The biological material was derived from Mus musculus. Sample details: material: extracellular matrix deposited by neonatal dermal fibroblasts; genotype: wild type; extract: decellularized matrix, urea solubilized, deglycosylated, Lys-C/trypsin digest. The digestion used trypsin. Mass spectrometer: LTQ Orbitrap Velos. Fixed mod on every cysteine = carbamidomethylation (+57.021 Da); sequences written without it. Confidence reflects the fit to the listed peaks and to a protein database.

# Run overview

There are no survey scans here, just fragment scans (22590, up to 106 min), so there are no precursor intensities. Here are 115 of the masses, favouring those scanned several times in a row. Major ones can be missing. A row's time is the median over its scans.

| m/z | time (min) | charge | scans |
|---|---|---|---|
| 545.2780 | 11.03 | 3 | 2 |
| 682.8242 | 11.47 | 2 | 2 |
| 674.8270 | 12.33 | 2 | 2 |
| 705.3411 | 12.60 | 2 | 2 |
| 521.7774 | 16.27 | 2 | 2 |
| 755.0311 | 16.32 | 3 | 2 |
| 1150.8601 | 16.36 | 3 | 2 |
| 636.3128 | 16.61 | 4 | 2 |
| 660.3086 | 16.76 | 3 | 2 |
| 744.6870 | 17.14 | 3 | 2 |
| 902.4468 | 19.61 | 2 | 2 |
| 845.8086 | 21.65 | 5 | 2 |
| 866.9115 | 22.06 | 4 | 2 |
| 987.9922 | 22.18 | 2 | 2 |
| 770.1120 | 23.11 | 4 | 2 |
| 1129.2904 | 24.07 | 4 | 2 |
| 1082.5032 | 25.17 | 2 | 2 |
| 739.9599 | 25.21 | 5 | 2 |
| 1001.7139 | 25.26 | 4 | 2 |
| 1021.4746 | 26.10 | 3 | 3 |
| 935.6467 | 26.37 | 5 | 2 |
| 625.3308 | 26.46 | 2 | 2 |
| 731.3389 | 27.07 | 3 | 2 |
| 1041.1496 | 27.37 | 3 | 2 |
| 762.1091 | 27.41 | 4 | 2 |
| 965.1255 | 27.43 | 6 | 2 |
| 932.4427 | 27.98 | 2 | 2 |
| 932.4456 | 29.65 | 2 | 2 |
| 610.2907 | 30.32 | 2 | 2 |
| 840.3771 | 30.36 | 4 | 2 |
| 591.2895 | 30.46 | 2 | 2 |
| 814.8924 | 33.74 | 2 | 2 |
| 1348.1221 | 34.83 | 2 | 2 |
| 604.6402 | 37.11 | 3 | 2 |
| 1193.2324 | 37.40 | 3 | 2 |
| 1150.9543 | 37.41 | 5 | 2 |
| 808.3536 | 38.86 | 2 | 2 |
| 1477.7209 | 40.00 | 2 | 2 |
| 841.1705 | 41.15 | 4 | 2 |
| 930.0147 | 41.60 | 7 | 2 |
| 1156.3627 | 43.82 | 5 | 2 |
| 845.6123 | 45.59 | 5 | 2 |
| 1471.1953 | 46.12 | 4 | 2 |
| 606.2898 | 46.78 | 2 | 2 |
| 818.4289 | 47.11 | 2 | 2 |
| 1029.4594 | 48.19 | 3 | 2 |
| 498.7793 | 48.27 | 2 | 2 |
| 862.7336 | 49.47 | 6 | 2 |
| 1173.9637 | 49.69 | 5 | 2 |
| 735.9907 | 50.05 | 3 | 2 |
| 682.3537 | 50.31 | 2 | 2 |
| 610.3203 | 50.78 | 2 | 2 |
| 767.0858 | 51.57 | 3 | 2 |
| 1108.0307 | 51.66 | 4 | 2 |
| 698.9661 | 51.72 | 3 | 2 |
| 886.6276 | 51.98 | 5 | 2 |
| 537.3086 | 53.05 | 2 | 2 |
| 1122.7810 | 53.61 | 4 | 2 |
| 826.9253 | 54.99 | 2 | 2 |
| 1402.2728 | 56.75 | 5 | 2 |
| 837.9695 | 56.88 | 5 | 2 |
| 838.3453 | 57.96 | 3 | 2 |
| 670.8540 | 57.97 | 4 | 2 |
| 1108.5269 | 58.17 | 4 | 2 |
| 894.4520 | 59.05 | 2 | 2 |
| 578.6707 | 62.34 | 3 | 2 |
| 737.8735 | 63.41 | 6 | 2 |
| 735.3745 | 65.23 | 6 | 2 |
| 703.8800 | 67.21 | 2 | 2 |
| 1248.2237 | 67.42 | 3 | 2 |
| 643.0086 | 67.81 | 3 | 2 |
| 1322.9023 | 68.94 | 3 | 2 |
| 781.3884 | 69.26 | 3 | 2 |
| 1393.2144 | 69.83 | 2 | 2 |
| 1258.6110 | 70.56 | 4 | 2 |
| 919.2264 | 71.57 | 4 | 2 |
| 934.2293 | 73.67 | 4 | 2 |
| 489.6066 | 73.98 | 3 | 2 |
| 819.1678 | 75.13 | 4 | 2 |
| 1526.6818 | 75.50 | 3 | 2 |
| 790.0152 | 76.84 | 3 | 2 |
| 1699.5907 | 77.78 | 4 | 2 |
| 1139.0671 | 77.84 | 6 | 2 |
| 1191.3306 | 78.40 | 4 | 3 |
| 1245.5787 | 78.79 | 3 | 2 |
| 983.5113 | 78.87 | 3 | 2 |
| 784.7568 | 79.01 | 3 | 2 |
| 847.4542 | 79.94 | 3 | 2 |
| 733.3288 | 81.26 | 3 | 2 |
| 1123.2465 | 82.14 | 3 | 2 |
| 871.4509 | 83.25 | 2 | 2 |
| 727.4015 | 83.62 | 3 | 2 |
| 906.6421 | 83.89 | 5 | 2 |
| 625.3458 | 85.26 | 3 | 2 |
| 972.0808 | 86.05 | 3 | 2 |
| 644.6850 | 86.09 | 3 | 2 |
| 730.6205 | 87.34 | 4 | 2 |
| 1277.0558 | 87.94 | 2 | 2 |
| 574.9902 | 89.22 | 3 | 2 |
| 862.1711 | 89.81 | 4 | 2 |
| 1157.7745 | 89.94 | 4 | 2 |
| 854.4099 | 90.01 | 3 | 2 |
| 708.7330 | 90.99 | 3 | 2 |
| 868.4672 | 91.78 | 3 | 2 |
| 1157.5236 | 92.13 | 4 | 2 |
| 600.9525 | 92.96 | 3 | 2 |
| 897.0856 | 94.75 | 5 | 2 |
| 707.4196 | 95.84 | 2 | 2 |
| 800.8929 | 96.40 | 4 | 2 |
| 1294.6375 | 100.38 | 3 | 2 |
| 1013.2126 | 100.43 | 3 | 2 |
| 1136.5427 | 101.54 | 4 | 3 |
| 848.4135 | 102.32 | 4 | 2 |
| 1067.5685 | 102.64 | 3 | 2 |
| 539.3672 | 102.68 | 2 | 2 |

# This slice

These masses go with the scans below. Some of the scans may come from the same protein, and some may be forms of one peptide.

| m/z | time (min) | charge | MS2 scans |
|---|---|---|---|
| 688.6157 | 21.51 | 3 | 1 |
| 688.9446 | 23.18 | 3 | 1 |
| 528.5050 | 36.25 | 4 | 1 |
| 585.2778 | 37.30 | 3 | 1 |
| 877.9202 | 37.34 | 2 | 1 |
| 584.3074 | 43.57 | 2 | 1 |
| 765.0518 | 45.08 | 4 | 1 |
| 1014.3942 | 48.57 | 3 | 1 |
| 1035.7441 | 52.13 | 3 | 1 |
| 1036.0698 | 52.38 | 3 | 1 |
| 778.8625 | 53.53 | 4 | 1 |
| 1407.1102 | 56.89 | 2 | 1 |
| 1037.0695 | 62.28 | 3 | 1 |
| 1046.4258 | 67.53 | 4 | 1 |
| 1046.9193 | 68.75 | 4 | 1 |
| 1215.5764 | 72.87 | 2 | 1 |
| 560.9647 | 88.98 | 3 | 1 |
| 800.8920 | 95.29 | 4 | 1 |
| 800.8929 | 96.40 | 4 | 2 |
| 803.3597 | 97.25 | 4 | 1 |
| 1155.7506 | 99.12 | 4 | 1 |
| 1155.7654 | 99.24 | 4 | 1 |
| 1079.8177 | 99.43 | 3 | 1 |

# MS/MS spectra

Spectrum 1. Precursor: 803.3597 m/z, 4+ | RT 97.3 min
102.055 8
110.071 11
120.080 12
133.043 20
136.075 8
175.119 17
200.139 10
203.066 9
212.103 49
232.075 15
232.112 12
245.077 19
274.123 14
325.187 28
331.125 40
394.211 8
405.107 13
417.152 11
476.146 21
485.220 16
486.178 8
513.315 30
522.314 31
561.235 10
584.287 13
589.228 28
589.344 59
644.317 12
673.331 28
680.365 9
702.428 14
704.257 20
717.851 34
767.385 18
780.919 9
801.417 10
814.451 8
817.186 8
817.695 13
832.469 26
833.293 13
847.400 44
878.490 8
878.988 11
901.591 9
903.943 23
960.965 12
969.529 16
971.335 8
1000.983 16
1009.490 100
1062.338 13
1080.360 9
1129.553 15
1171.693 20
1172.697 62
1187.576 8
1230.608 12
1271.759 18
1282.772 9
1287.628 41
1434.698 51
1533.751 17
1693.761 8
Likeliest peptide: ACEDIDECSLPNICVFGTCH(+15.99)NLPGLFR, 0.30; else ACEDIDECSLPNICVFGTCHNLP(+15.99)GLFR, 0.15
From: Fibrillin-1 (Fbn1, Q61554), if the peptide is right
Ion assignments (best match): Imm-E at 102.055 | Imm-H at 110.071 | Imm-F at 120.080 | Imm-C(cam) at 133.043 | y1 at 175.119 | internal PN at 212.103 | b2 at 232.075 | internal ED at 245.077 | internal IC at 274.123 | internal LPN at 325.187 | internal CED at 405.107 | b4 at 476.146 | internal PNIC at 485.220 | a5 at 561.235 | internal PNICV at 584.287 | b5 at 589.228 | y5 at 589.344 | y11++ at 644.317 | y17+++ at 673.331 | y6 at 702.428 | b6 at 704.257 | y12++ at 717.851 | y13++ at 767.385 | b7 at 833.293 | y14++ at 847.400 | y15++ at 903.943 | y16++ at 960.965 | y8 at 969.529 | y17-NH3++ at 1000.983 | y17++ at 1009.490 | b9-H2O at 1062.338 | b9 at 1080.360 | y9 at 1129.553 | y10 at 1230.608 | y11 at 1287.628 | y12 at 1434.698 | y13 at 1533.751

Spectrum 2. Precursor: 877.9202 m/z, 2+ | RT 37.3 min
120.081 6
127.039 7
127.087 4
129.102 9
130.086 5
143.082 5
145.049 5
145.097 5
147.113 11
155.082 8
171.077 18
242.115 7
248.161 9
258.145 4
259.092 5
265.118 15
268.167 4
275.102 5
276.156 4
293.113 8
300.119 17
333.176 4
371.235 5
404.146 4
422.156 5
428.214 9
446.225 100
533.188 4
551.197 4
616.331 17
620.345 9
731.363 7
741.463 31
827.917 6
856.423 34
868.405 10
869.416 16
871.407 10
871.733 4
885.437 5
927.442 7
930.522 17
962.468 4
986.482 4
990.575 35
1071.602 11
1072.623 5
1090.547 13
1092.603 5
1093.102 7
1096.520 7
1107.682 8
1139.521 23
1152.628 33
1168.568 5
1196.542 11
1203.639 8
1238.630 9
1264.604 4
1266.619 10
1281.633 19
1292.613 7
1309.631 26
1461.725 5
Likeliest peptide: EYEELCPRGPGFATK as its M+1 isotope, 0.99
From: Fibrillin-1 (Fbn1, Q61554)
Ion assignments: Imm-F at 120.081 | y1-H2O at 129.102 | y1-NH3 at 130.086 | y1 at 147.113 | y2 at 248.161 | a2 at 265.118 | b2-H2O at 275.102 | b2 at 293.113 | b3-H2O at 404.146 | b3 at 422.156 | b4-H2O at 533.188 | b4 at 551.197 | y6 at 620.345 | y13++ at 731.363 | precursor-H2O++ at 868.405 | y9 at 930.522 | y10 at 1090.547 | y11 at 1203.639 | y13 at 1461.725

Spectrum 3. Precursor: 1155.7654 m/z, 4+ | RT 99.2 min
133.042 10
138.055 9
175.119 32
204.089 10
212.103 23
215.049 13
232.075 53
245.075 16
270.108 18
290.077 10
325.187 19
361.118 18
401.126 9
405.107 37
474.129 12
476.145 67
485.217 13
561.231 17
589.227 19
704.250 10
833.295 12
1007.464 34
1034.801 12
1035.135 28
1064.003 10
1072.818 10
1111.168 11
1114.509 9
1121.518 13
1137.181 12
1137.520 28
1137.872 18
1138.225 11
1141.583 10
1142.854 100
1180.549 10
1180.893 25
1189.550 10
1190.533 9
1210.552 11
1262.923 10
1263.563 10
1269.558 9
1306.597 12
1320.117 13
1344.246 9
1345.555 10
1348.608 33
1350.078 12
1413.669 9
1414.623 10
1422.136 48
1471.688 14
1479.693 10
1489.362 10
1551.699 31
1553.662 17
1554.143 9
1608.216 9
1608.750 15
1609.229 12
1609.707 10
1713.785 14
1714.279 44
Likeliest peptide: ACEDIDECSLPNICVFGTCHNLPGLFRCECEIGYELDR as its M+1 isotope, 0.75; else ACEDIDECSLPN(+0.98)ICVFGTCHNLPGLFRCECEIGYELDR, 0.15
From: Fibrillin-1 (Fbn1, Q61554)
Ion assignments (best match): Imm-C(cam) at 133.042 | y1 at 175.119 | internal PN at 212.103 | b2 at 232.075 | internal ED at 245.075 | internal LPN at 325.187 | b3 at 361.118 | internal CED at 405.107 | b4 at 476.145 | internal PNIC at 485.217 | a5 at 561.231 | b5 at 589.227 | b6 at 704.250 | b7 at 833.295 | y16++ at 1007.464 | y25+++ at 1034.801 | y25+++ iso1 at 1035.135 | y17++ at 1064.003 | y28+++ at 1142.854 | y29+++ at 1180.549 | y29+++ iso1 at 1180.893 | y19++ at 1189.550 | y31+++ at 1262.923 | y20++ at 1269.558 | y21++ at 1320.117 | y33+++ at 1344.246 | y22++ at 1348.608 | y23++ at 1422.136 | y24++ at 1471.688 | y25++ at 1551.699 | y26++ at 1608.216 | y28++ at 1713.785 | y28++ iso1 at 1714.279

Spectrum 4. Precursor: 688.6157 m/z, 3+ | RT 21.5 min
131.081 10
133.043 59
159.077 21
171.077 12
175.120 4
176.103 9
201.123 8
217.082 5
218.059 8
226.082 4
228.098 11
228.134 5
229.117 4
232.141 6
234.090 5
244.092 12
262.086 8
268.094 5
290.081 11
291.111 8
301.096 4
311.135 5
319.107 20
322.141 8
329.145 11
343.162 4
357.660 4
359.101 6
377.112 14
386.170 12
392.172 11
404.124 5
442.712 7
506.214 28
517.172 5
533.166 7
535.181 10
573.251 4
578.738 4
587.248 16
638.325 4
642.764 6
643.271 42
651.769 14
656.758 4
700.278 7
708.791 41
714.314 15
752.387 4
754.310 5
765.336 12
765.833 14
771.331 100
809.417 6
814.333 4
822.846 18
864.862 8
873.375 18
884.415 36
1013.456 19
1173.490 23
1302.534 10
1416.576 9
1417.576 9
Likeliest peptide: TGCTDINECEIGAHNCGR, 0.99
From: Fibrillin-1 (Fbn1, Q61554)
Ion assignments: a2 at 131.081 | Imm-C(cam) at 133.043 | b2 at 159.077 | y1 at 175.120 | internal DI-CO at 201.123 | internal TD at 217.082 | internal GC at 218.059 | internal NE-H2O at 226.082 | internal IN at 228.134 | internal DI at 229.117 | y2 at 232.141 | internal CT-CO at 234.090 | internal NE at 244.092 | internal CT at 262.086 | internal EC at 290.081 | a3 at 291.111 | b3-H2O at 301.096 | b3 at 319.107 | y5++ at 322.141 | internal DIN at 343.162 | y6++ at 357.660 | internal CTD-H2O at 359.101 | internal CTD at 377.112 | y7++ at 386.170 | y3 at 392.172 | internal NEC at 404.124 | y8++ at 442.712 | y4 at 506.214 | b5-H2O at 517.172 | internal NECE at 533.166 | b5 at 535.181 | y10-NH3++ at 578.738 | y10++ at 587.248 | y11-H2O++ at 642.764 | y5 at 643.271 | y11++ at 651.769 | y12-NH3++ at 700.278 | y12++ at 708.791 | y6 at 714.314 | y7-NH3 at 754.310 | y13++ at 765.336 | y13++ iso1 at 765.833 | y7 at 771.331 | y14-NH3++ at 814.333 | y14++ at 822.846 | y15-NH3++ at 864.862 | y15++ at 873.375 | y8 at 884.415 | y9 at 1013.456 | y10 at 1173.490 | y11 at 1302.534 | y12 at 1416.576 | y12 iso1 at 1417.576

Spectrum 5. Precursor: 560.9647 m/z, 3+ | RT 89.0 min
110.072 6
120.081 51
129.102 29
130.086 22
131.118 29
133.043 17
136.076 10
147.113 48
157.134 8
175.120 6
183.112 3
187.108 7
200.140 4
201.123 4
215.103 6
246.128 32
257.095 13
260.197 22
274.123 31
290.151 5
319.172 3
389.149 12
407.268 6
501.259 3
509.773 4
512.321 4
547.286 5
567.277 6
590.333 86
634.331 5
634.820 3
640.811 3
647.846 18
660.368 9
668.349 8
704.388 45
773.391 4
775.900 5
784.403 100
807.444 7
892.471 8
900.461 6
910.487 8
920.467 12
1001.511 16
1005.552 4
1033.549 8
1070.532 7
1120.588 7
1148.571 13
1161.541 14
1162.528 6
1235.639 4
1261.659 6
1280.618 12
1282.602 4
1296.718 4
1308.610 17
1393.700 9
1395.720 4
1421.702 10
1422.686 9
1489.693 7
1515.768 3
Likeliest peptide: ICLDIRLETCFLK, 0.99
From: Fibrillin-1 (Fbn1, Q61554)
Ion assignments: Imm-F at 120.081 | y1-H2O at 129.102 | y1-NH3 at 130.086 | Imm-C(cam) at 133.043 | y1 at 147.113 | a2 at 246.128 | y2 at 260.197 | b2 at 274.123 | internal CLD at 389.149 | y3 at 407.268 | internal IRLE at 512.321 | y9++ at 590.333 | y10++ at 647.846 | y5 at 668.349 | y11++ at 704.388 | y12++ at 784.403 | a11 at 1393.700 | b11 at 1421.702

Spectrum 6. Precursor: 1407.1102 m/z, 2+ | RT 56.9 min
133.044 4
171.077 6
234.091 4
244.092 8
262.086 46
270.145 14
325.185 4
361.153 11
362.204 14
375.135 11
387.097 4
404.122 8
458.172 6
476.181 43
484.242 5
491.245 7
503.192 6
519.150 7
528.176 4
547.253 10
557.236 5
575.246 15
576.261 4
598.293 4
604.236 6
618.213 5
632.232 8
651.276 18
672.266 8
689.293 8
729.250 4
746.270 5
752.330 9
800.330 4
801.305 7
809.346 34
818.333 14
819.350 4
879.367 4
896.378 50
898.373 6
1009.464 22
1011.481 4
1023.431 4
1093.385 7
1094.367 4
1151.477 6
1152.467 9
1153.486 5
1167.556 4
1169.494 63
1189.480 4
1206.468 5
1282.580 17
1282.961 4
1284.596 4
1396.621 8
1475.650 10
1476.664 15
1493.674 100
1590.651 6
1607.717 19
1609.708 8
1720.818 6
Likeliest peptide: TCVDVNECDLNPNICLSGTCENTK, 0.90
From: Fibrillin-1 (Fbn1, Q61554)
Ion assignments: Imm-C(cam) at 133.044 | a2 at 234.091 | internal NE at 244.092 | b2 at 262.086 | internal LNP at 325.185 | b3 at 361.153 | y3 at 362.204 | internal CVD at 375.135 | internal NEC at 404.122 | b4-H2O at 458.172 | b4 at 476.181 | y4 at 491.245 | internal VNEC at 503.192 | internal NECD at 519.150 | a5 at 547.253 | b5-H2O at 557.236 | b5 at 575.246 | y5 at 651.276 | b6-NH3 at 672.266 | b6 at 689.293 | y6 at 752.330 | b7-H2O at 800.330 | b7-NH3 at 801.305 | y7 at 809.346 | b7 at 818.333 | y8 at 896.378 | y9 at 1009.464 | b9 at 1093.385 | y10-H2O at 1151.477 | y10-NH3 at 1152.467 | y10 at 1169.494 | b10 at 1206.468 | y11 at 1282.580 | y12 at 1396.621 | y13-H2O at 1475.650 | y13-H2O iso1 at 1476.664 | y13 at 1493.674 | y14 at 1607.717

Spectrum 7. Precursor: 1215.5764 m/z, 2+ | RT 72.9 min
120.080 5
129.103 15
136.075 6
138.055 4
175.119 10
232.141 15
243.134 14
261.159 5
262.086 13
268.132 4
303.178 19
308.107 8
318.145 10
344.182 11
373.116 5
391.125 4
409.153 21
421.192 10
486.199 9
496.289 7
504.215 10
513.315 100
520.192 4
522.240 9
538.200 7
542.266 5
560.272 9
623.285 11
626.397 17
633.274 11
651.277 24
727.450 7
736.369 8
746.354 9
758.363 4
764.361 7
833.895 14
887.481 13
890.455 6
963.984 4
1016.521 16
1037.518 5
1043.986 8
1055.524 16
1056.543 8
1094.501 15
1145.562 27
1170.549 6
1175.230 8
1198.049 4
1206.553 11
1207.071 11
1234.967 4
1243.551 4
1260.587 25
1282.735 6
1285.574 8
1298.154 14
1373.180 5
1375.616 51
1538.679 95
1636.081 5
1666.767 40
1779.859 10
Likeliest peptide: LETCFLKYDDEECTLPIAGR, 0.99
From: Fibrillin-1 (Fbn1, Q61554)
Ion assignments: Imm-F at 120.080 | Imm-Y at 136.075 | y1 at 175.119 | y2 at 232.141 | b2 at 243.134 | internal FL at 261.159 | internal TC at 262.086 | y3 at 303.178 | internal CF at 308.107 | b3 at 344.182 | internal TCF at 409.153 | internal CFL at 421.192 | b4-H2O at 486.199 | y5-NH3 at 496.289 | b4 at 504.215 | y5 at 513.315 | internal TCFL at 522.240 | internal ETCF at 538.200 | a5 at 623.285 | y6 at 626.397 | b5-H2O at 633.274 | b5 at 651.277 | y7 at 727.450 | a6 at 736.369 | b6-H2O at 746.354 | b6 at 764.361 | y14++ at 833.895 | y8 at 887.481 | y9 at 1016.521 | b8-H2O at 1037.518 | y17++ at 1043.986 | b8 at 1055.524 | y18++ at 1094.501 | y10 at 1145.562 | b9 at 1170.549 | precursor-H2O++ at 1206.553 | precursor-NH3++ at 1207.071 | y11-NH3 at 1243.551 | y11 at 1260.587 | b10 at 1285.574 | y12 at 1375.616 | y13 at 1538.679 | y14 at 1666.767 | y15 at 1779.859

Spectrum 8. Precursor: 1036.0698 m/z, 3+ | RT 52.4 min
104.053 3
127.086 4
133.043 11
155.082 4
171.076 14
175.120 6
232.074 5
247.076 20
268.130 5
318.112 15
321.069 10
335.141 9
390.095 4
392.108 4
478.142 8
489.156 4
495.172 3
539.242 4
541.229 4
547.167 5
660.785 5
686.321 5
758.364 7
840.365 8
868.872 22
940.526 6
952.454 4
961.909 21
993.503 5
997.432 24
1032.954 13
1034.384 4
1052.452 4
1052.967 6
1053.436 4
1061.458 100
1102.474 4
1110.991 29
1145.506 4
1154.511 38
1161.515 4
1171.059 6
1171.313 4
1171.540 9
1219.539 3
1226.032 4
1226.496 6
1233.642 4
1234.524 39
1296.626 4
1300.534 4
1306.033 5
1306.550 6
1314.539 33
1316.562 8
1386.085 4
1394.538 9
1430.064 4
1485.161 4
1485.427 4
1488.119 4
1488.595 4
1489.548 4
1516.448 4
Likeliest peptide: MDACCCSVGAAWGTEECEECPLRNSR as its M+1 isotope, 0.99
From: Fibrillin-1 (Fbn1, Q61554)
Ion assignments: Imm-M at 104.053 | Imm-C(cam) at 133.043 | y1 at 175.120 | internal AC at 232.074 | b2 at 247.076 | b3 at 318.112 | internal CC at 321.069 | internal ACC at 392.108 | b4 at 478.142 | y10++ at 660.785 | y13++ at 840.365 | y14++ at 868.872 | y15++ at 961.909 | y16++ at 997.432 | y17++ at 1032.954 | y18-H2O++ at 1052.452 | y18++ at 1061.458 | y19-NH3++ at 1102.474 | y19++ at 1110.991 | y20-H2O++ at 1145.506 | y20++ at 1154.511 | y21++ at 1234.524 | y22-NH3++ at 1306.033 | y22++ at 1314.539 | y23++ at 1394.538 | y24++ at 1430.064

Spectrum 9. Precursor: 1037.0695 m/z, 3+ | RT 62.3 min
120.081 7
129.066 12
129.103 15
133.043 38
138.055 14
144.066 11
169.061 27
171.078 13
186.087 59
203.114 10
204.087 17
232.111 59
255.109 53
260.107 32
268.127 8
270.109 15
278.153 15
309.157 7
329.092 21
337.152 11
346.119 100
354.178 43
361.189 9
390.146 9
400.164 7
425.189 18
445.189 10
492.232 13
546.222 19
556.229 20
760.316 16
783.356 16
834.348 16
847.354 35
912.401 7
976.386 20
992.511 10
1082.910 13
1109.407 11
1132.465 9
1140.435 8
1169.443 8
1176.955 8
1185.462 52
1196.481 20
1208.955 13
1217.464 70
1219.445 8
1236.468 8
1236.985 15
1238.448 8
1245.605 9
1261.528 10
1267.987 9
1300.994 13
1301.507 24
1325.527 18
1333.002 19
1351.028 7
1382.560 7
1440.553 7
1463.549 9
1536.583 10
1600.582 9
Likeliest peptide: GQCVNTP(+15.99)GDFECKCDEGYESGFMM(+15.99)MK, 0.90; else GQCVNTP(+15.99)GDFECKCDEGYESGFMMM(+15.99)K, 0.05
From: Fibrillin-1 (Fbn1, Q61554)
Ion assignments (best match): Imm-F at 120.081 | y1-H2O at 129.103 | Imm-C(cam) at 133.043 | b2-NH3 at 169.061 | b2 at 186.087 | y4-NH3++ at 270.109 | y2 at 278.153 | b3-NH3 at 329.092 | b3 at 346.119 | y3-CH4SO at 361.189 | y3 at 425.189 | b4 at 445.189 | y4-CH4SO at 492.232 | y4 at 556.229 | y6 at 760.316 | y7-CH4SO at 783.356 | y7 at 847.354 | y8-CH4SO at 912.401 | y8 at 976.386 | y17++ at 1082.910 | y18++ at 1140.435 | y10 at 1196.481 | y11-CH4SO at 1261.528 | y11 at 1325.527 | y22++ at 1333.002 | y23++ at 1382.560 | y12 at 1440.553 | y13-CH4SO at 1536.583 | y13 at 1600.582

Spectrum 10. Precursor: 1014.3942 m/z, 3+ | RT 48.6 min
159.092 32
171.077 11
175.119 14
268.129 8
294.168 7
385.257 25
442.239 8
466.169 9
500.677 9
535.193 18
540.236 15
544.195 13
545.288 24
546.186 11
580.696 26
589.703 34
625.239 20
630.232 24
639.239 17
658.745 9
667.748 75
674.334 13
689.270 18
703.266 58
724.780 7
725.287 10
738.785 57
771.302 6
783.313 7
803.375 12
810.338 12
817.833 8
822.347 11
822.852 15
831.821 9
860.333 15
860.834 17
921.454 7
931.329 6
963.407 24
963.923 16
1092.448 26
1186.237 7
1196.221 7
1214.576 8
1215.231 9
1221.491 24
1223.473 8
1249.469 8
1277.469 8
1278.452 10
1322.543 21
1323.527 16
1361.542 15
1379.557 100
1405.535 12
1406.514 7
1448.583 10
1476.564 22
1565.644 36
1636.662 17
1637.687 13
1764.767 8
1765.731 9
Likeliest peptide: HRMDACCCSVGAAWGTEECEECPLR, 0.99
From: Fibrillin-1 (Fbn1, Q61554)
Ion assignments: Imm-W at 159.092 | y1 at 175.119 | b2 at 294.168 | y3 at 385.257 | b7++ at 466.169 | b4 at 540.236 | y4 at 545.288 | b8++ at 546.186 | b9-H2O++ at 580.696 | b9++ at 589.703 | b10-H2O++ at 630.232 | b10++ at 639.239 | b11-H2O++ at 658.745 | b11++ at 667.748 | y5 at 674.334 | b12++ at 703.266 | b13++ at 738.785 | b6 at 771.302 | y6 at 803.375 | y13-NH3++ at 810.338 | b14++ at 831.821 | b15++ at 860.333 | b15++ iso1 at 860.834 | b7 at 931.329 | y7 at 963.407 | y8 at 1092.448 | y9 at 1221.491 | a10 at 1249.469 | b10 at 1277.469 | y10 at 1322.543 | y11-H2O at 1361.542 | y11 at 1379.557 | b12 at 1405.535 | b13 at 1476.564 | y12 at 1565.644 | y13 at 1636.662

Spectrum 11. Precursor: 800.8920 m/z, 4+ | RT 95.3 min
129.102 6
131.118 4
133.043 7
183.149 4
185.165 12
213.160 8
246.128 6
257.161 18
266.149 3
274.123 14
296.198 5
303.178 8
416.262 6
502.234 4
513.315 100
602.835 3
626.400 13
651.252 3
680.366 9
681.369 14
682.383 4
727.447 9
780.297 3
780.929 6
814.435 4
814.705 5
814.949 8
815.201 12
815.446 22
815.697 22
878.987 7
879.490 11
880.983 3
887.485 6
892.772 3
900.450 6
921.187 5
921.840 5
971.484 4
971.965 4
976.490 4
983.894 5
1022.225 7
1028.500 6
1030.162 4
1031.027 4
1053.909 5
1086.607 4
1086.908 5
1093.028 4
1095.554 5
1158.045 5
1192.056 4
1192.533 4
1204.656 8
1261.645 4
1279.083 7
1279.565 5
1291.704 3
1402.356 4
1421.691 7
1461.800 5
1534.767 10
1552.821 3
Relative to scan 7, the neutral mass is about 770.40 Da heavier. Recurring here: that scan's y3, y5, y6, y7 and y8. Moved by the same mass: scan 7's b5 to 1421.691 (b11 here), b6 to 1534.767 (b12 here).
Likeliest peptide: ICLDIRLETCFLKYDDEECTLPIAGR, 0.90
From: Fibrillin-1 (Fbn1, Q61554)
Ion assignments: Imm-C(cam) at 133.043 | a2 at 246.128 | y5++ at 257.161 | b2 at 274.123 | y3 at 303.178 | y4 at 416.262 | b4 at 502.234 | y5 at 513.315 | y6 at 626.400 | y7 at 727.447 | y8 at 887.485 | y22+++ at 900.450 | y24+++ at 976.490 | b16++ at 1028.500 | b17++ at 1093.028 | b20-H2O++ at 1279.083 | b20-NH3++ at 1279.565 | b11 at 1421.691 | b12 at 1534.767

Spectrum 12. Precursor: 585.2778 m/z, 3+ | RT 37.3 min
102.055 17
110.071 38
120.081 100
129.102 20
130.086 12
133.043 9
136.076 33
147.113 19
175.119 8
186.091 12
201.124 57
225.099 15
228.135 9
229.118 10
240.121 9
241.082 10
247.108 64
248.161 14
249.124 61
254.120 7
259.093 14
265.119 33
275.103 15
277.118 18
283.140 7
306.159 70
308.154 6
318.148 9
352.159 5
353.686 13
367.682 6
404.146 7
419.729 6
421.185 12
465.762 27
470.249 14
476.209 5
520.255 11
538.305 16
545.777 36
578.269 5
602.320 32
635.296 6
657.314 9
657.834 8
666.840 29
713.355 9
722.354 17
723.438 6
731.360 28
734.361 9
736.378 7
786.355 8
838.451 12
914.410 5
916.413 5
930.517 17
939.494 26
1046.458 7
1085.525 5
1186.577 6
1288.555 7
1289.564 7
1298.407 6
Likeliest peptide: EYEELCPRGPGFATK, 0.99
From: Fibrillin-1 (Fbn1, Q61554)
Ion assignments: a1 at 102.055 | Imm-F at 120.081 | y1-H2O at 129.102 | y1-NH3 at 130.086 | Imm-C(cam) at 133.043 | Imm-Y at 136.076 | y1 at 147.113 | y2 at 248.161 | a2 at 265.119 | b2-H2O at 275.103 | b3-H2O at 404.146 | y9++ at 465.762 | y10++ at 545.777 | y11++ at 602.320 | y12-H2O++ at 657.834 | y12++ at 666.840 | y13-H2O++ at 722.354 | y13++ at 731.360 | y9 at 930.517 | b11 at 1288.555 | b11 iso1 at 1289.564

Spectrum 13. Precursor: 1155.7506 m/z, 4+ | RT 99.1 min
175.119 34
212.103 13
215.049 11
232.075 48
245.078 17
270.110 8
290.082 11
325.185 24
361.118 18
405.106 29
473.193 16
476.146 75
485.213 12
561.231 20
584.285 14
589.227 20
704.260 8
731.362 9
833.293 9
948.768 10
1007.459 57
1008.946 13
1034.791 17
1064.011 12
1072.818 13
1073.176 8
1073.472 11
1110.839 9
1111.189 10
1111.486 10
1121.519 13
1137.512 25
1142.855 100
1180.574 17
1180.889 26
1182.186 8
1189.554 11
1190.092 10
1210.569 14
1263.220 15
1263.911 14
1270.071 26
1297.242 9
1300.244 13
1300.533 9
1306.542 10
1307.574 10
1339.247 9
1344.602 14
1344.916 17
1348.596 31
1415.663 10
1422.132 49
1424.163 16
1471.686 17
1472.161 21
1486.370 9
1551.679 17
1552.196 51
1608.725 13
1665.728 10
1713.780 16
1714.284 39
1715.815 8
Likeliest peptide: ACEDIDECSLPNICVFGTCHNLPGLFRCECEIGYELDR as its M+1 isotope, 0.30; else ACEDIDECSLPN(+0.98)ICVFGTCHNLPGLFRCECEIGYELDR, 0.25; else ACEDIDECSLPNICVFGTCHN(+0.98)LPGLFRCECEIGYELDR, 0.20
From: Fibrillin-1 (Fbn1, Q61554), if the peptide is right
Ion assignments (best match): y1 at 175.119 | internal PN at 212.103 | b2 at 232.075 | internal ED at 245.078 | internal CE at 290.082 | internal LPN at 325.185 | b3 at 361.118 | internal CED at 405.106 | b4 at 476.146 | a5 at 561.231 | internal PNICV at 584.285 | b5 at 589.227 | b6 at 704.260 | internal PGLFRC at 731.362 | b7 at 833.293 | y16++ at 1007.459 | y25+++ at 1034.791 | y17++ at 1064.011 | y28+++ at 1142.855 | y19++ at 1189.554 | y22++ at 1348.596 | y23++ at 1422.132 | y24++ at 1471.686 | y25++ at 1551.679 | y28++ at 1713.780 | y28++ iso1 at 1714.284

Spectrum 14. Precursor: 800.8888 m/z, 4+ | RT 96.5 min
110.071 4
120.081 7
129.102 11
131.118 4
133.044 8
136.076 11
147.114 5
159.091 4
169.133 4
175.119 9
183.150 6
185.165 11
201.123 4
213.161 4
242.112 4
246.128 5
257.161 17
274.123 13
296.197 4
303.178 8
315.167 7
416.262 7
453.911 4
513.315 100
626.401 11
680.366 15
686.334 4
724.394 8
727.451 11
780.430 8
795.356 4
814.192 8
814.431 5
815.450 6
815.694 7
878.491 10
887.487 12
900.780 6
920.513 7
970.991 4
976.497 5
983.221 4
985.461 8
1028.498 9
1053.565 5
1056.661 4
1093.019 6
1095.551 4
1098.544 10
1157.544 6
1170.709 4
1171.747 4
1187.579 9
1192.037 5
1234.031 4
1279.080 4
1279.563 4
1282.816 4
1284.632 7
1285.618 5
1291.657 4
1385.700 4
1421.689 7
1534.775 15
Same precursor as scan 11. Shared peaks include scan 11's y3, y4, y5, y5++, y6, y7, y8 and y24+++.
Likeliest peptide: ICLDIRLETCFLKYDDEECTLPIAGR, 0.99
From: Fibrillin-1 (Fbn1, Q61554)
Ion assignments: Imm-F at 120.081 | Imm-C(cam) at 133.044 | Imm-Y at 136.076 | y1 at 175.119 | a2 at 246.128 | y5++ at 257.161 | b2 at 274.123 | y3 at 303.178 | y4 at 416.262 | y5 at 513.315 | y6 at 626.401 | y7 at 727.451 | y8 at 887.487 | b15++ at 970.991 | y24+++ at 976.497 | b16++ at 1028.498 | b17++ at 1093.019 | b18++ at 1157.544 | b20-H2O++ at 1279.080 | b20-NH3++ at 1279.563 | y21-H2O++ at 1284.632 | b11 at 1421.689 | b12 at 1534.775

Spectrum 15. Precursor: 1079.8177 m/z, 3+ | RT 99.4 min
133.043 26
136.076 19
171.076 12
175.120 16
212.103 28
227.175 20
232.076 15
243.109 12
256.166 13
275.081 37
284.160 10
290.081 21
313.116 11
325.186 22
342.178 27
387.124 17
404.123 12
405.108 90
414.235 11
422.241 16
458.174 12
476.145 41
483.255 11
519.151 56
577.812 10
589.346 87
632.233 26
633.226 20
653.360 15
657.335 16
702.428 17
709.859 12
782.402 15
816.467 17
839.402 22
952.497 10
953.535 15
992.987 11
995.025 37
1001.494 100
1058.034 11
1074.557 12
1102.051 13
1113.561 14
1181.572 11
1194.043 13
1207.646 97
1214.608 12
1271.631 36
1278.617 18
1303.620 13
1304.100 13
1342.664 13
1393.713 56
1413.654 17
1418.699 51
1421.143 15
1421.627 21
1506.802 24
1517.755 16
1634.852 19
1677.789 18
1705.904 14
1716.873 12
Likeliest peptide: (+43.01)-ACEDIDECSLPNICVFGTCHNLPGLFR, 0.90
From: Fibrillin-1 (Fbn1, Q61554)
Ion assignments: Imm-C(cam) at 133.043 | y1 at 175.120 | b2 at 275.081 | internal LPN at 325.186 | b3 at 404.123 | internal CED at 405.108 | b4 at 519.151 | y5 at 589.346 | b5 at 632.233 | y6 at 702.428 | y12++ at 709.859 | y7 at 816.467 | y14++ at 839.402 | y8 at 953.535 | y17-NH3++ at 992.987 | y17++ at 1001.494 | y18++ at 1058.034 | y9 at 1113.561 | y20++ at 1181.572 | y10 at 1214.608 | y11 at 1271.631 | y12 at 1418.699 | y13 at 1517.755 | y14 at 1677.789

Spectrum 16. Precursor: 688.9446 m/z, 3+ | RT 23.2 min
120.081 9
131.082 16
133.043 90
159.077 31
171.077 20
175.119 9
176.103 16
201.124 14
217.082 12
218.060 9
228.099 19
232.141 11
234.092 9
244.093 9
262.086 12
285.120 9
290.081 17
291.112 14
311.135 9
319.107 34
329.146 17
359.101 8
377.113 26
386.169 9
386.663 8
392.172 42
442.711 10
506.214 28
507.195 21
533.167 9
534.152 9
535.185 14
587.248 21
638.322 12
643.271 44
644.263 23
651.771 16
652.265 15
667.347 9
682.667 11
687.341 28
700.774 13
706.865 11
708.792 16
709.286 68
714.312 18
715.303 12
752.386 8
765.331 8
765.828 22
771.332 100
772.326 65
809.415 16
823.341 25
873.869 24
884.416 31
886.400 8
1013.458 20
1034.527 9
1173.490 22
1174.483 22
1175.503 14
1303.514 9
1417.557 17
Relative to scan 4, this peptide measures about 0.99 Da heavier. Recurring here: that scan's y7, y7++, y8, y8++, y9, y10, y10++ and y11++. Shifted by that mass, divided by the ion's charge: that scan's y12 to 1417.557, y12++ to 709.286, y13++ to 765.828, y14++ to 823.341, y15++ to 873.869.
Likeliest peptide: TGCTDIN(+0.98)ECEIGAHNCGR, 0.85
From: Fibrillin-1 (Fbn1, Q61554)
Ion assignments: a2 at 131.082 | Imm-C(cam) at 133.043 | b2 at 159.077 | y1 at 175.119 | internal TD at 217.082 | internal GC at 218.060 | y2 at 232.141 | internal CT-CO at 234.092 | internal CT at 262.086 | internal EC at 290.081 | a3 at 291.112 | b3 at 319.107 | internal CTD-H2O at 359.101 | internal CTD at 377.113 | y7++ at 386.169 | y3 at 392.172 | y8++ at 442.711 | y4 at 506.214 | internal N(+0.98)ECE at 534.152 | b5 at 535.185 | y10++ at 587.248 | y5 at 643.271 | y11++ at 651.771 | y12-NH3++ at 700.774 | y12++ at 709.286 | y6 at 714.312 | y13++ at 765.828 | y7 at 771.332 | y14++ at 823.341 | y15++ at 873.869 | y8 at 884.416 | y9 at 1013.458 | y10 at 1173.490 | y12 at 1417.557

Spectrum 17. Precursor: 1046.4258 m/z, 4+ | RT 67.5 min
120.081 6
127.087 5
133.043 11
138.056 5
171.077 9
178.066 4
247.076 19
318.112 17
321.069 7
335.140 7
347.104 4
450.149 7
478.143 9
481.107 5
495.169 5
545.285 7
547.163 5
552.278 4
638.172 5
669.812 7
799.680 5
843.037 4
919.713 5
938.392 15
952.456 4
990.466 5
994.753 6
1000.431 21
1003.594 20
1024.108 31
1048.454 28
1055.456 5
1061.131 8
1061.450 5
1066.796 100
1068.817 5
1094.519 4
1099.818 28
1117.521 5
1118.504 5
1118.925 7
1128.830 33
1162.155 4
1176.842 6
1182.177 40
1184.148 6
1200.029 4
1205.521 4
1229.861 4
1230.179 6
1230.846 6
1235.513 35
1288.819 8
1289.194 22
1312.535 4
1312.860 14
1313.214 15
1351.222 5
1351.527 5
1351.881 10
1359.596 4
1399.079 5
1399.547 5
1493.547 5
Likeliest peptide: MDACCCSVGAAWGTEECEECPLRN(+0.98)SREYEELCPR, 0.50; else MDACCCSVGAAWGTEECEECPLRNSREYEELCPR as its M+1 isotope, 0.35
From: Fibrillin-1 (Fbn1, Q61554)
Ion assignments (best match): Imm-C(cam) at 133.043 | b2 at 247.076 | b3 at 318.112 | a4 at 450.149 | b4 at 478.143 | y4 at 545.285 | b5 at 638.172 | y10++ at 669.812 | y19+++ at 843.037 | y21+++ at 919.713 | y15++ at 990.466 | y31+++ at 1289.194 | y32+++ at 1312.860 | y33+++ at 1351.222 | y22-NH3++ at 1399.079

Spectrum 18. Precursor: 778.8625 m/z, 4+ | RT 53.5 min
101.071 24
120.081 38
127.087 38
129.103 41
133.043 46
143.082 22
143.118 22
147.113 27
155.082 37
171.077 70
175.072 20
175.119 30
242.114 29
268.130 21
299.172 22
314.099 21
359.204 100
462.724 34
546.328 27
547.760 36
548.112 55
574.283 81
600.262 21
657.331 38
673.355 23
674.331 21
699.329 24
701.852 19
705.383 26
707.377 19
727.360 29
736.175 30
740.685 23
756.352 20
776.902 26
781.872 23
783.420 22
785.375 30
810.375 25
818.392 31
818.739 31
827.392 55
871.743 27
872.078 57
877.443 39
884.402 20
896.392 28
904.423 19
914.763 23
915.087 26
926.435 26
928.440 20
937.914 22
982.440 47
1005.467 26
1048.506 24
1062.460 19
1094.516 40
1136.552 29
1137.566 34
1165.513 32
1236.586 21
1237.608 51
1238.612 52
Likeliest peptide: SGNCYLDIRPRGDN(+0.98)GDTACSNEIGVGVSK, 0.50; else SGN(+0.98)CYLDIRPRGDNGDTACSNEIGVGVSK, 0.10
From: Fibrillin-1 (Fbn1, Q61554), if the peptide is right
Ion assignments (best match): y1-H2O at 129.103 | Imm-C(cam) at 133.043 | y1 at 147.113 | y6 at 546.328 | b14++ at 810.375 | b16++ at 896.392 | b17-H2O++ at 937.914 | b18++ at 982.440 | b19++ at 1062.460

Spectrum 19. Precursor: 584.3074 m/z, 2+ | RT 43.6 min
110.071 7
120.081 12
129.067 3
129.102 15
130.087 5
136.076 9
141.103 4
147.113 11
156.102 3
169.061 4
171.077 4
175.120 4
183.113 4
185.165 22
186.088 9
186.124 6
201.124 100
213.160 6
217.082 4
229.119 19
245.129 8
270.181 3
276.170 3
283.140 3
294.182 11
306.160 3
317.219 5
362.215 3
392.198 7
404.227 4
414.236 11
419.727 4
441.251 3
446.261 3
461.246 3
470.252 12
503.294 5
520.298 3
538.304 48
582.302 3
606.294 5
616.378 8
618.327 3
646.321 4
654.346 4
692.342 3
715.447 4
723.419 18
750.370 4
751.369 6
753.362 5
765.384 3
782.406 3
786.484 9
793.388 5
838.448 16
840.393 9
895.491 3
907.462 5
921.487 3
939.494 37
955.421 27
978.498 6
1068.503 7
Likeliest peptide: DITN(+0.98)GKPFFK, 0.99
From: Fibrillin-1 (Fbn1, Q61554)
Ion assignments: Imm-F at 120.081 | y1-H2O at 129.102 | y1-NH3 at 130.087 | y1 at 147.113 | internal GK at 186.124 | a2 at 201.124 | internal TN(+0.98) at 217.082 | b2 at 229.119 | internal PF at 245.129 | y2-H2O at 276.170 | y2 at 294.182 | y6++ at 362.215 | internal PFF at 392.198 | y7++ at 419.727 | y3 at 441.251 | y8-H2O++ at 461.246 | y8++ at 470.252 | y4 at 538.304 | y6 at 723.419 | y7 at 838.448 | y8-H2O at 921.487 | y8 at 939.494

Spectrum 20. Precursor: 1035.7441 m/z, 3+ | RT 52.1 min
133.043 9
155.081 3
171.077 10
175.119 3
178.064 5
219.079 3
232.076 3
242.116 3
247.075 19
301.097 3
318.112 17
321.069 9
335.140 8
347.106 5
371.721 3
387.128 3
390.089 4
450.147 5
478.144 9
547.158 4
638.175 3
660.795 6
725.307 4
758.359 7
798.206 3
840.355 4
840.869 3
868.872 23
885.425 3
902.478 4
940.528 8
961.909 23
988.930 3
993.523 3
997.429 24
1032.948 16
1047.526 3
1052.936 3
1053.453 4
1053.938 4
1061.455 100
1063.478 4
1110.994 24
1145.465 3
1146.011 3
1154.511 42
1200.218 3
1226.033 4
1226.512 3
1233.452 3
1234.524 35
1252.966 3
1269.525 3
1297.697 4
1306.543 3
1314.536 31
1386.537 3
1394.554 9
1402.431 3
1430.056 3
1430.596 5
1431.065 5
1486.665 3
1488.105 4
Likeliest peptide: MDACCCSVGAAWGTEECEECPLRNSR, 0.99
From: Fibrillin-1 (Fbn1, Q61554)
Ion assignments: Imm-C(cam) at 133.043 | y1 at 175.119 | a2 at 219.079 | internal AC at 232.076 | b2 at 247.075 | b3 at 318.112 | internal CC at 321.069 | y6++ at 371.721 | a4 at 450.147 | b4 at 478.144 | b5 at 638.175 | y10++ at 660.795 | b6 at 798.206 | y13++ at 840.355 | y14++ at 868.872 | y15++ at 961.909 | y16++ at 997.429 | y17++ at 1032.948 | y18++ at 1061.455 | y19++ at 1110.994 | y20++ at 1154.511 | y21++ at 1234.524 | y22++ at 1314.536 | y23++ at 1394.554

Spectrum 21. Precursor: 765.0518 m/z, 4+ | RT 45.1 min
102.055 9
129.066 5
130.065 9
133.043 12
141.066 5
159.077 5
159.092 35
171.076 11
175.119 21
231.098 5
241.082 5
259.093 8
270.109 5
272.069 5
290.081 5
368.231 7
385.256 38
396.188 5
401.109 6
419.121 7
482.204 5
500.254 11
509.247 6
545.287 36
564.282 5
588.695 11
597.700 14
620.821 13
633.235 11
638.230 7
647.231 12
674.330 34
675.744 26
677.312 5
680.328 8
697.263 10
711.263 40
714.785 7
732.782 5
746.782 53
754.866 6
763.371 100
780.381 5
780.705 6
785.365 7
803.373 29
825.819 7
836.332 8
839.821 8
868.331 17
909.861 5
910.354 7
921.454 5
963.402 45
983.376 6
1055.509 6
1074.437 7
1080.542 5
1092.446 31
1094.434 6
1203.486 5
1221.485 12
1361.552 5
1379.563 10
Relative to scan 10, the neutral mass is about 16.02 Da heavier. The peaks in common include that scan's y3, y4, y5, y6, y7, y8, y9 and y11. Shifted by that mass, divided by the ion's charge: that scan's b9++ to 597.700, b11++ to 675.744, b12++ to 711.263, b13++ to 746.782, b14++ to 839.821.
Likeliest peptide: HRM(+15.99)DACCCSVGAAWGTEECEECPLR, 0.98
From: Fibrillin-1 (Fbn1, Q61554)
Ion assignments: Imm-E at 102.055 | internal GA at 129.066 | Imm-C(cam) at 133.043 | internal GT-H2O at 141.066 | internal GT at 159.077 | Imm-W at 159.092 | y1 at 175.119 | internal TE at 231.098 | internal EE-H2O at 241.082 | internal EE at 259.093 | b4-NH3++ at 270.109 | internal EC-H2O at 272.069 | internal EC at 290.081 | y3-NH3 at 368.231 | y3 at 385.256 | internal EEC at 419.121 | y7++ at 482.204 | y4 at 545.287 | b9-H2O++ at 588.695 | b9++ at 597.700 | b10-H2O++ at 638.230 | b10++ at 647.231 | y5 at 674.330 | b11++ at 675.744 | b12++ at 711.263 | b13++ at 746.782 | y6-H2O at 785.365 | y6 at 803.373 | b14++ at 839.821 | b15++ at 868.331 | y7 at 963.402 | b17++ at 983.376 | y8-H2O at 1074.437 | y8 at 1092.446 | y9-H2O at 1203.486 | y9 at 1221.485 | y11-H2O at 1361.552 | y11 at 1379.563

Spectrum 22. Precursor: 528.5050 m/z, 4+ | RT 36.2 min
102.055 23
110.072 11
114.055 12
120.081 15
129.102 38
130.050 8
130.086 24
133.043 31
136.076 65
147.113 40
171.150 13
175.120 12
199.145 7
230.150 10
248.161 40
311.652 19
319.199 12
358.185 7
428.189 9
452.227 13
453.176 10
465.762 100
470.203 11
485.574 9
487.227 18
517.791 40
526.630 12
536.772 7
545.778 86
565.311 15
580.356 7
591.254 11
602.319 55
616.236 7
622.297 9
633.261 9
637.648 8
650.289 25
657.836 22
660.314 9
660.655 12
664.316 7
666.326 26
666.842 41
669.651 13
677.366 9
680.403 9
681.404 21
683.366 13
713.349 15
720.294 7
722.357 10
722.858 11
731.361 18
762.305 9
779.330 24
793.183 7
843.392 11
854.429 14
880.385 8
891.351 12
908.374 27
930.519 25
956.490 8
Relative to scan 12, this peptide measures about 357.18 Da heavier. The peaks in common include that scan's y1, y2, y9, y9++, y10++, y11++, y12++ and y13++.
Likeliest peptide: NSREYEELCPRGPGFATK, 0.99
From: Fibrillin-1 (Fbn1, Q61554)
Ion assignments: Imm-E at 102.055 | Imm-F at 120.081 | y1-H2O at 129.102 | y1-NH3 at 130.086 | Imm-C(cam) at 133.043 | Imm-Y at 136.076 | y1 at 147.113 | y2-H2O at 230.150 | y2 at 248.161 | y3 at 319.199 | b3 at 358.185 | y9++ at 465.762 | b4-NH3 at 470.203 | b4 at 487.227 | y10-H2O++ at 536.772 | y10++ at 545.778 | b9++ at 591.254 | y11++ at 602.319 | a5 at 622.297 | b5-NH3 at 633.261 | b5 at 650.289 | y12-H2O++ at 657.836 | y17+++ at 666.326 | y12++ at 666.842 | y7 at 677.366 | y13-H2O++ at 722.357 | y13-NH3++ at 722.858 | y13++ at 731.361 | b6-NH3 at 762.305 | b6 at 779.330 | a7 at 880.385 | b7-NH3 at 891.351 | b7 at 908.374 | y9 at 930.519

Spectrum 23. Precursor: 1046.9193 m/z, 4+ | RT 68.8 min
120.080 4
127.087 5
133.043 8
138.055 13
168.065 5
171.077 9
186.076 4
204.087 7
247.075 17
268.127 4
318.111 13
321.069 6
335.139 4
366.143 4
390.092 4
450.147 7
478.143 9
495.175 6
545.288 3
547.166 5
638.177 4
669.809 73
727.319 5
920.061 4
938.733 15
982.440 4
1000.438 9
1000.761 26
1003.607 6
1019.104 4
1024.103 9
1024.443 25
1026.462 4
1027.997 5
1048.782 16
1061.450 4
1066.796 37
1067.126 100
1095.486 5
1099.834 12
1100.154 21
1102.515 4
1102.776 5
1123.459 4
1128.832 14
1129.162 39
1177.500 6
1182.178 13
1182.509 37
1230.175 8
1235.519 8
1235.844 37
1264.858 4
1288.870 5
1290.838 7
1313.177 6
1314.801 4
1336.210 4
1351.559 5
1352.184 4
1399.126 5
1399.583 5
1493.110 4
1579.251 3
Likeliest peptide: MDACCCSVGAAWGTEECEECPLRN(+0.98)SREYEELCPR as its M+2 isotope, 0.85
From: Fibrillin-1 (Fbn1, Q61554)
Ion assignments: Imm-C(cam) at 133.043 | b2 at 247.075 | b3 at 318.111 | internal CC at 321.069 | a4 at 450.147 | b4 at 478.143 | y4 at 545.288 | b5 at 638.177 | y10++ at 669.809 | y11++ at 727.319 | y22+++ at 938.733 | y23+++ at 1000.761 | y24+++ at 1024.443 | y26+++ at 1067.126 | y8 at 1095.486 | y27+++ at 1100.154 | y28+++ at 1129.162 | y29+++ at 1182.509 | y30+++ at 1235.844

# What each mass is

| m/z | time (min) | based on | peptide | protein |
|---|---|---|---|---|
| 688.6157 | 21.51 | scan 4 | TGCTDINECEIGAHNCGR | Fbn1 |
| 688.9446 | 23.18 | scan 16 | TGCTDIN(+0.98)ECEIGAHNCGR | Fbn1 |
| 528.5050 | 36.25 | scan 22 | NSREYEELCPRGPGFATK | Fbn1 |
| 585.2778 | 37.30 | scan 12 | EYEELCPRGPGFATK | Fbn1 |
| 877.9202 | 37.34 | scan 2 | EYEELCPRGPGFATK as its M+1 isotope | Fbn1 |
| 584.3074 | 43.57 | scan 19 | DITN(+0.98)GKPFFK | Fbn1 |
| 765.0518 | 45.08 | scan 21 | HRM(+15.99)DACCCSVGAAWGTEECEECPLR | Fbn1 |
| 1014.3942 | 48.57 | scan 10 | HRMDACCCSVGAAWGTEECEECPLR | Fbn1 |
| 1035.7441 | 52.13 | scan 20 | MDACCCSVGAAWGTEECEECPLRNSR | Fbn1 |
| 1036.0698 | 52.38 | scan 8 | MDACCCSVGAAWGTEECEECPLRNSR as its M+1 isotope | Fbn1 |
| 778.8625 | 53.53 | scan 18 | SGNCYLDIRPRGDN(+0.98)GDTACSNEIGVGVSK (only a guess) | Fbn1, if the peptide is right |
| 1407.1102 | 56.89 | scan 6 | TCVDVNECDLNPNICLSGTCENTK | Fbn1 |
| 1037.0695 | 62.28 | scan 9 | GQCVNTP(+15.99)GDFECKCDEGYESGFMM(+15.99)MK (site uncertain) | Fbn1 |
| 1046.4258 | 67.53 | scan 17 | MDACCCSVGAAWGTEECEECPLRN(+0.98)SREYEELCPR (uncertain) | Fbn1 |
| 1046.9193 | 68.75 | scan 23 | MDACCCSVGAAWGTEECEECPLRN(+0.98)SREYEELCPR as its M+2 isotope | Fbn1 |
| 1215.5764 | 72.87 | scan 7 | LETCFLKYDDEECTLPIAGR | Fbn1 |
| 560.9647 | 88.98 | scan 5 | ICLDIRLETCFLK | Fbn1 |
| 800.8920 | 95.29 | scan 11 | ICLDIRLETCFLKYDDEECTLPIAGR | Fbn1 |
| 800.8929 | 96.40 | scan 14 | ICLDIRLETCFLKYDDEECTLPIAGR | Fbn1 |
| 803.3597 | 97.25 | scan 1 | ACEDIDECSLPNICVFGTCH(+15.99)NLPGLFR (only a guess) | Fbn1, if the peptide is right |
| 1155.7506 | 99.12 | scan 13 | ACEDIDECSLPNICVFGTCHNLPGLFRCECEIGYELDR as its M+1 isotope (only a guess) | Fbn1, if the peptide is right |
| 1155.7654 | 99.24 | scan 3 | ACEDIDECSLPNICVFGTCHNLPGLFRCECEIGYELDR as its M+1 isotope (uncertain) | Fbn1 |
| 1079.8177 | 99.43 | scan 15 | (+43.01)-ACEDIDECSLPNICVFGTCHNLPGLFR | Fbn1 |

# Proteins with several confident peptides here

- Scans 2, 3, 4, 5, 6, 7, 8, 9, 10, 11, 12, 14, 15, 16, 17, 19, 20, 21, 22 and 23: 14 peptides of Fibrillin-1 (Fbn1, Q61554). These scans cover residues 951-1029, 1086-1111, 1279-1302, 1320-1337 and 1445-1482 of its 2873 residues. Scans 1, 13 and 18 may belong here too.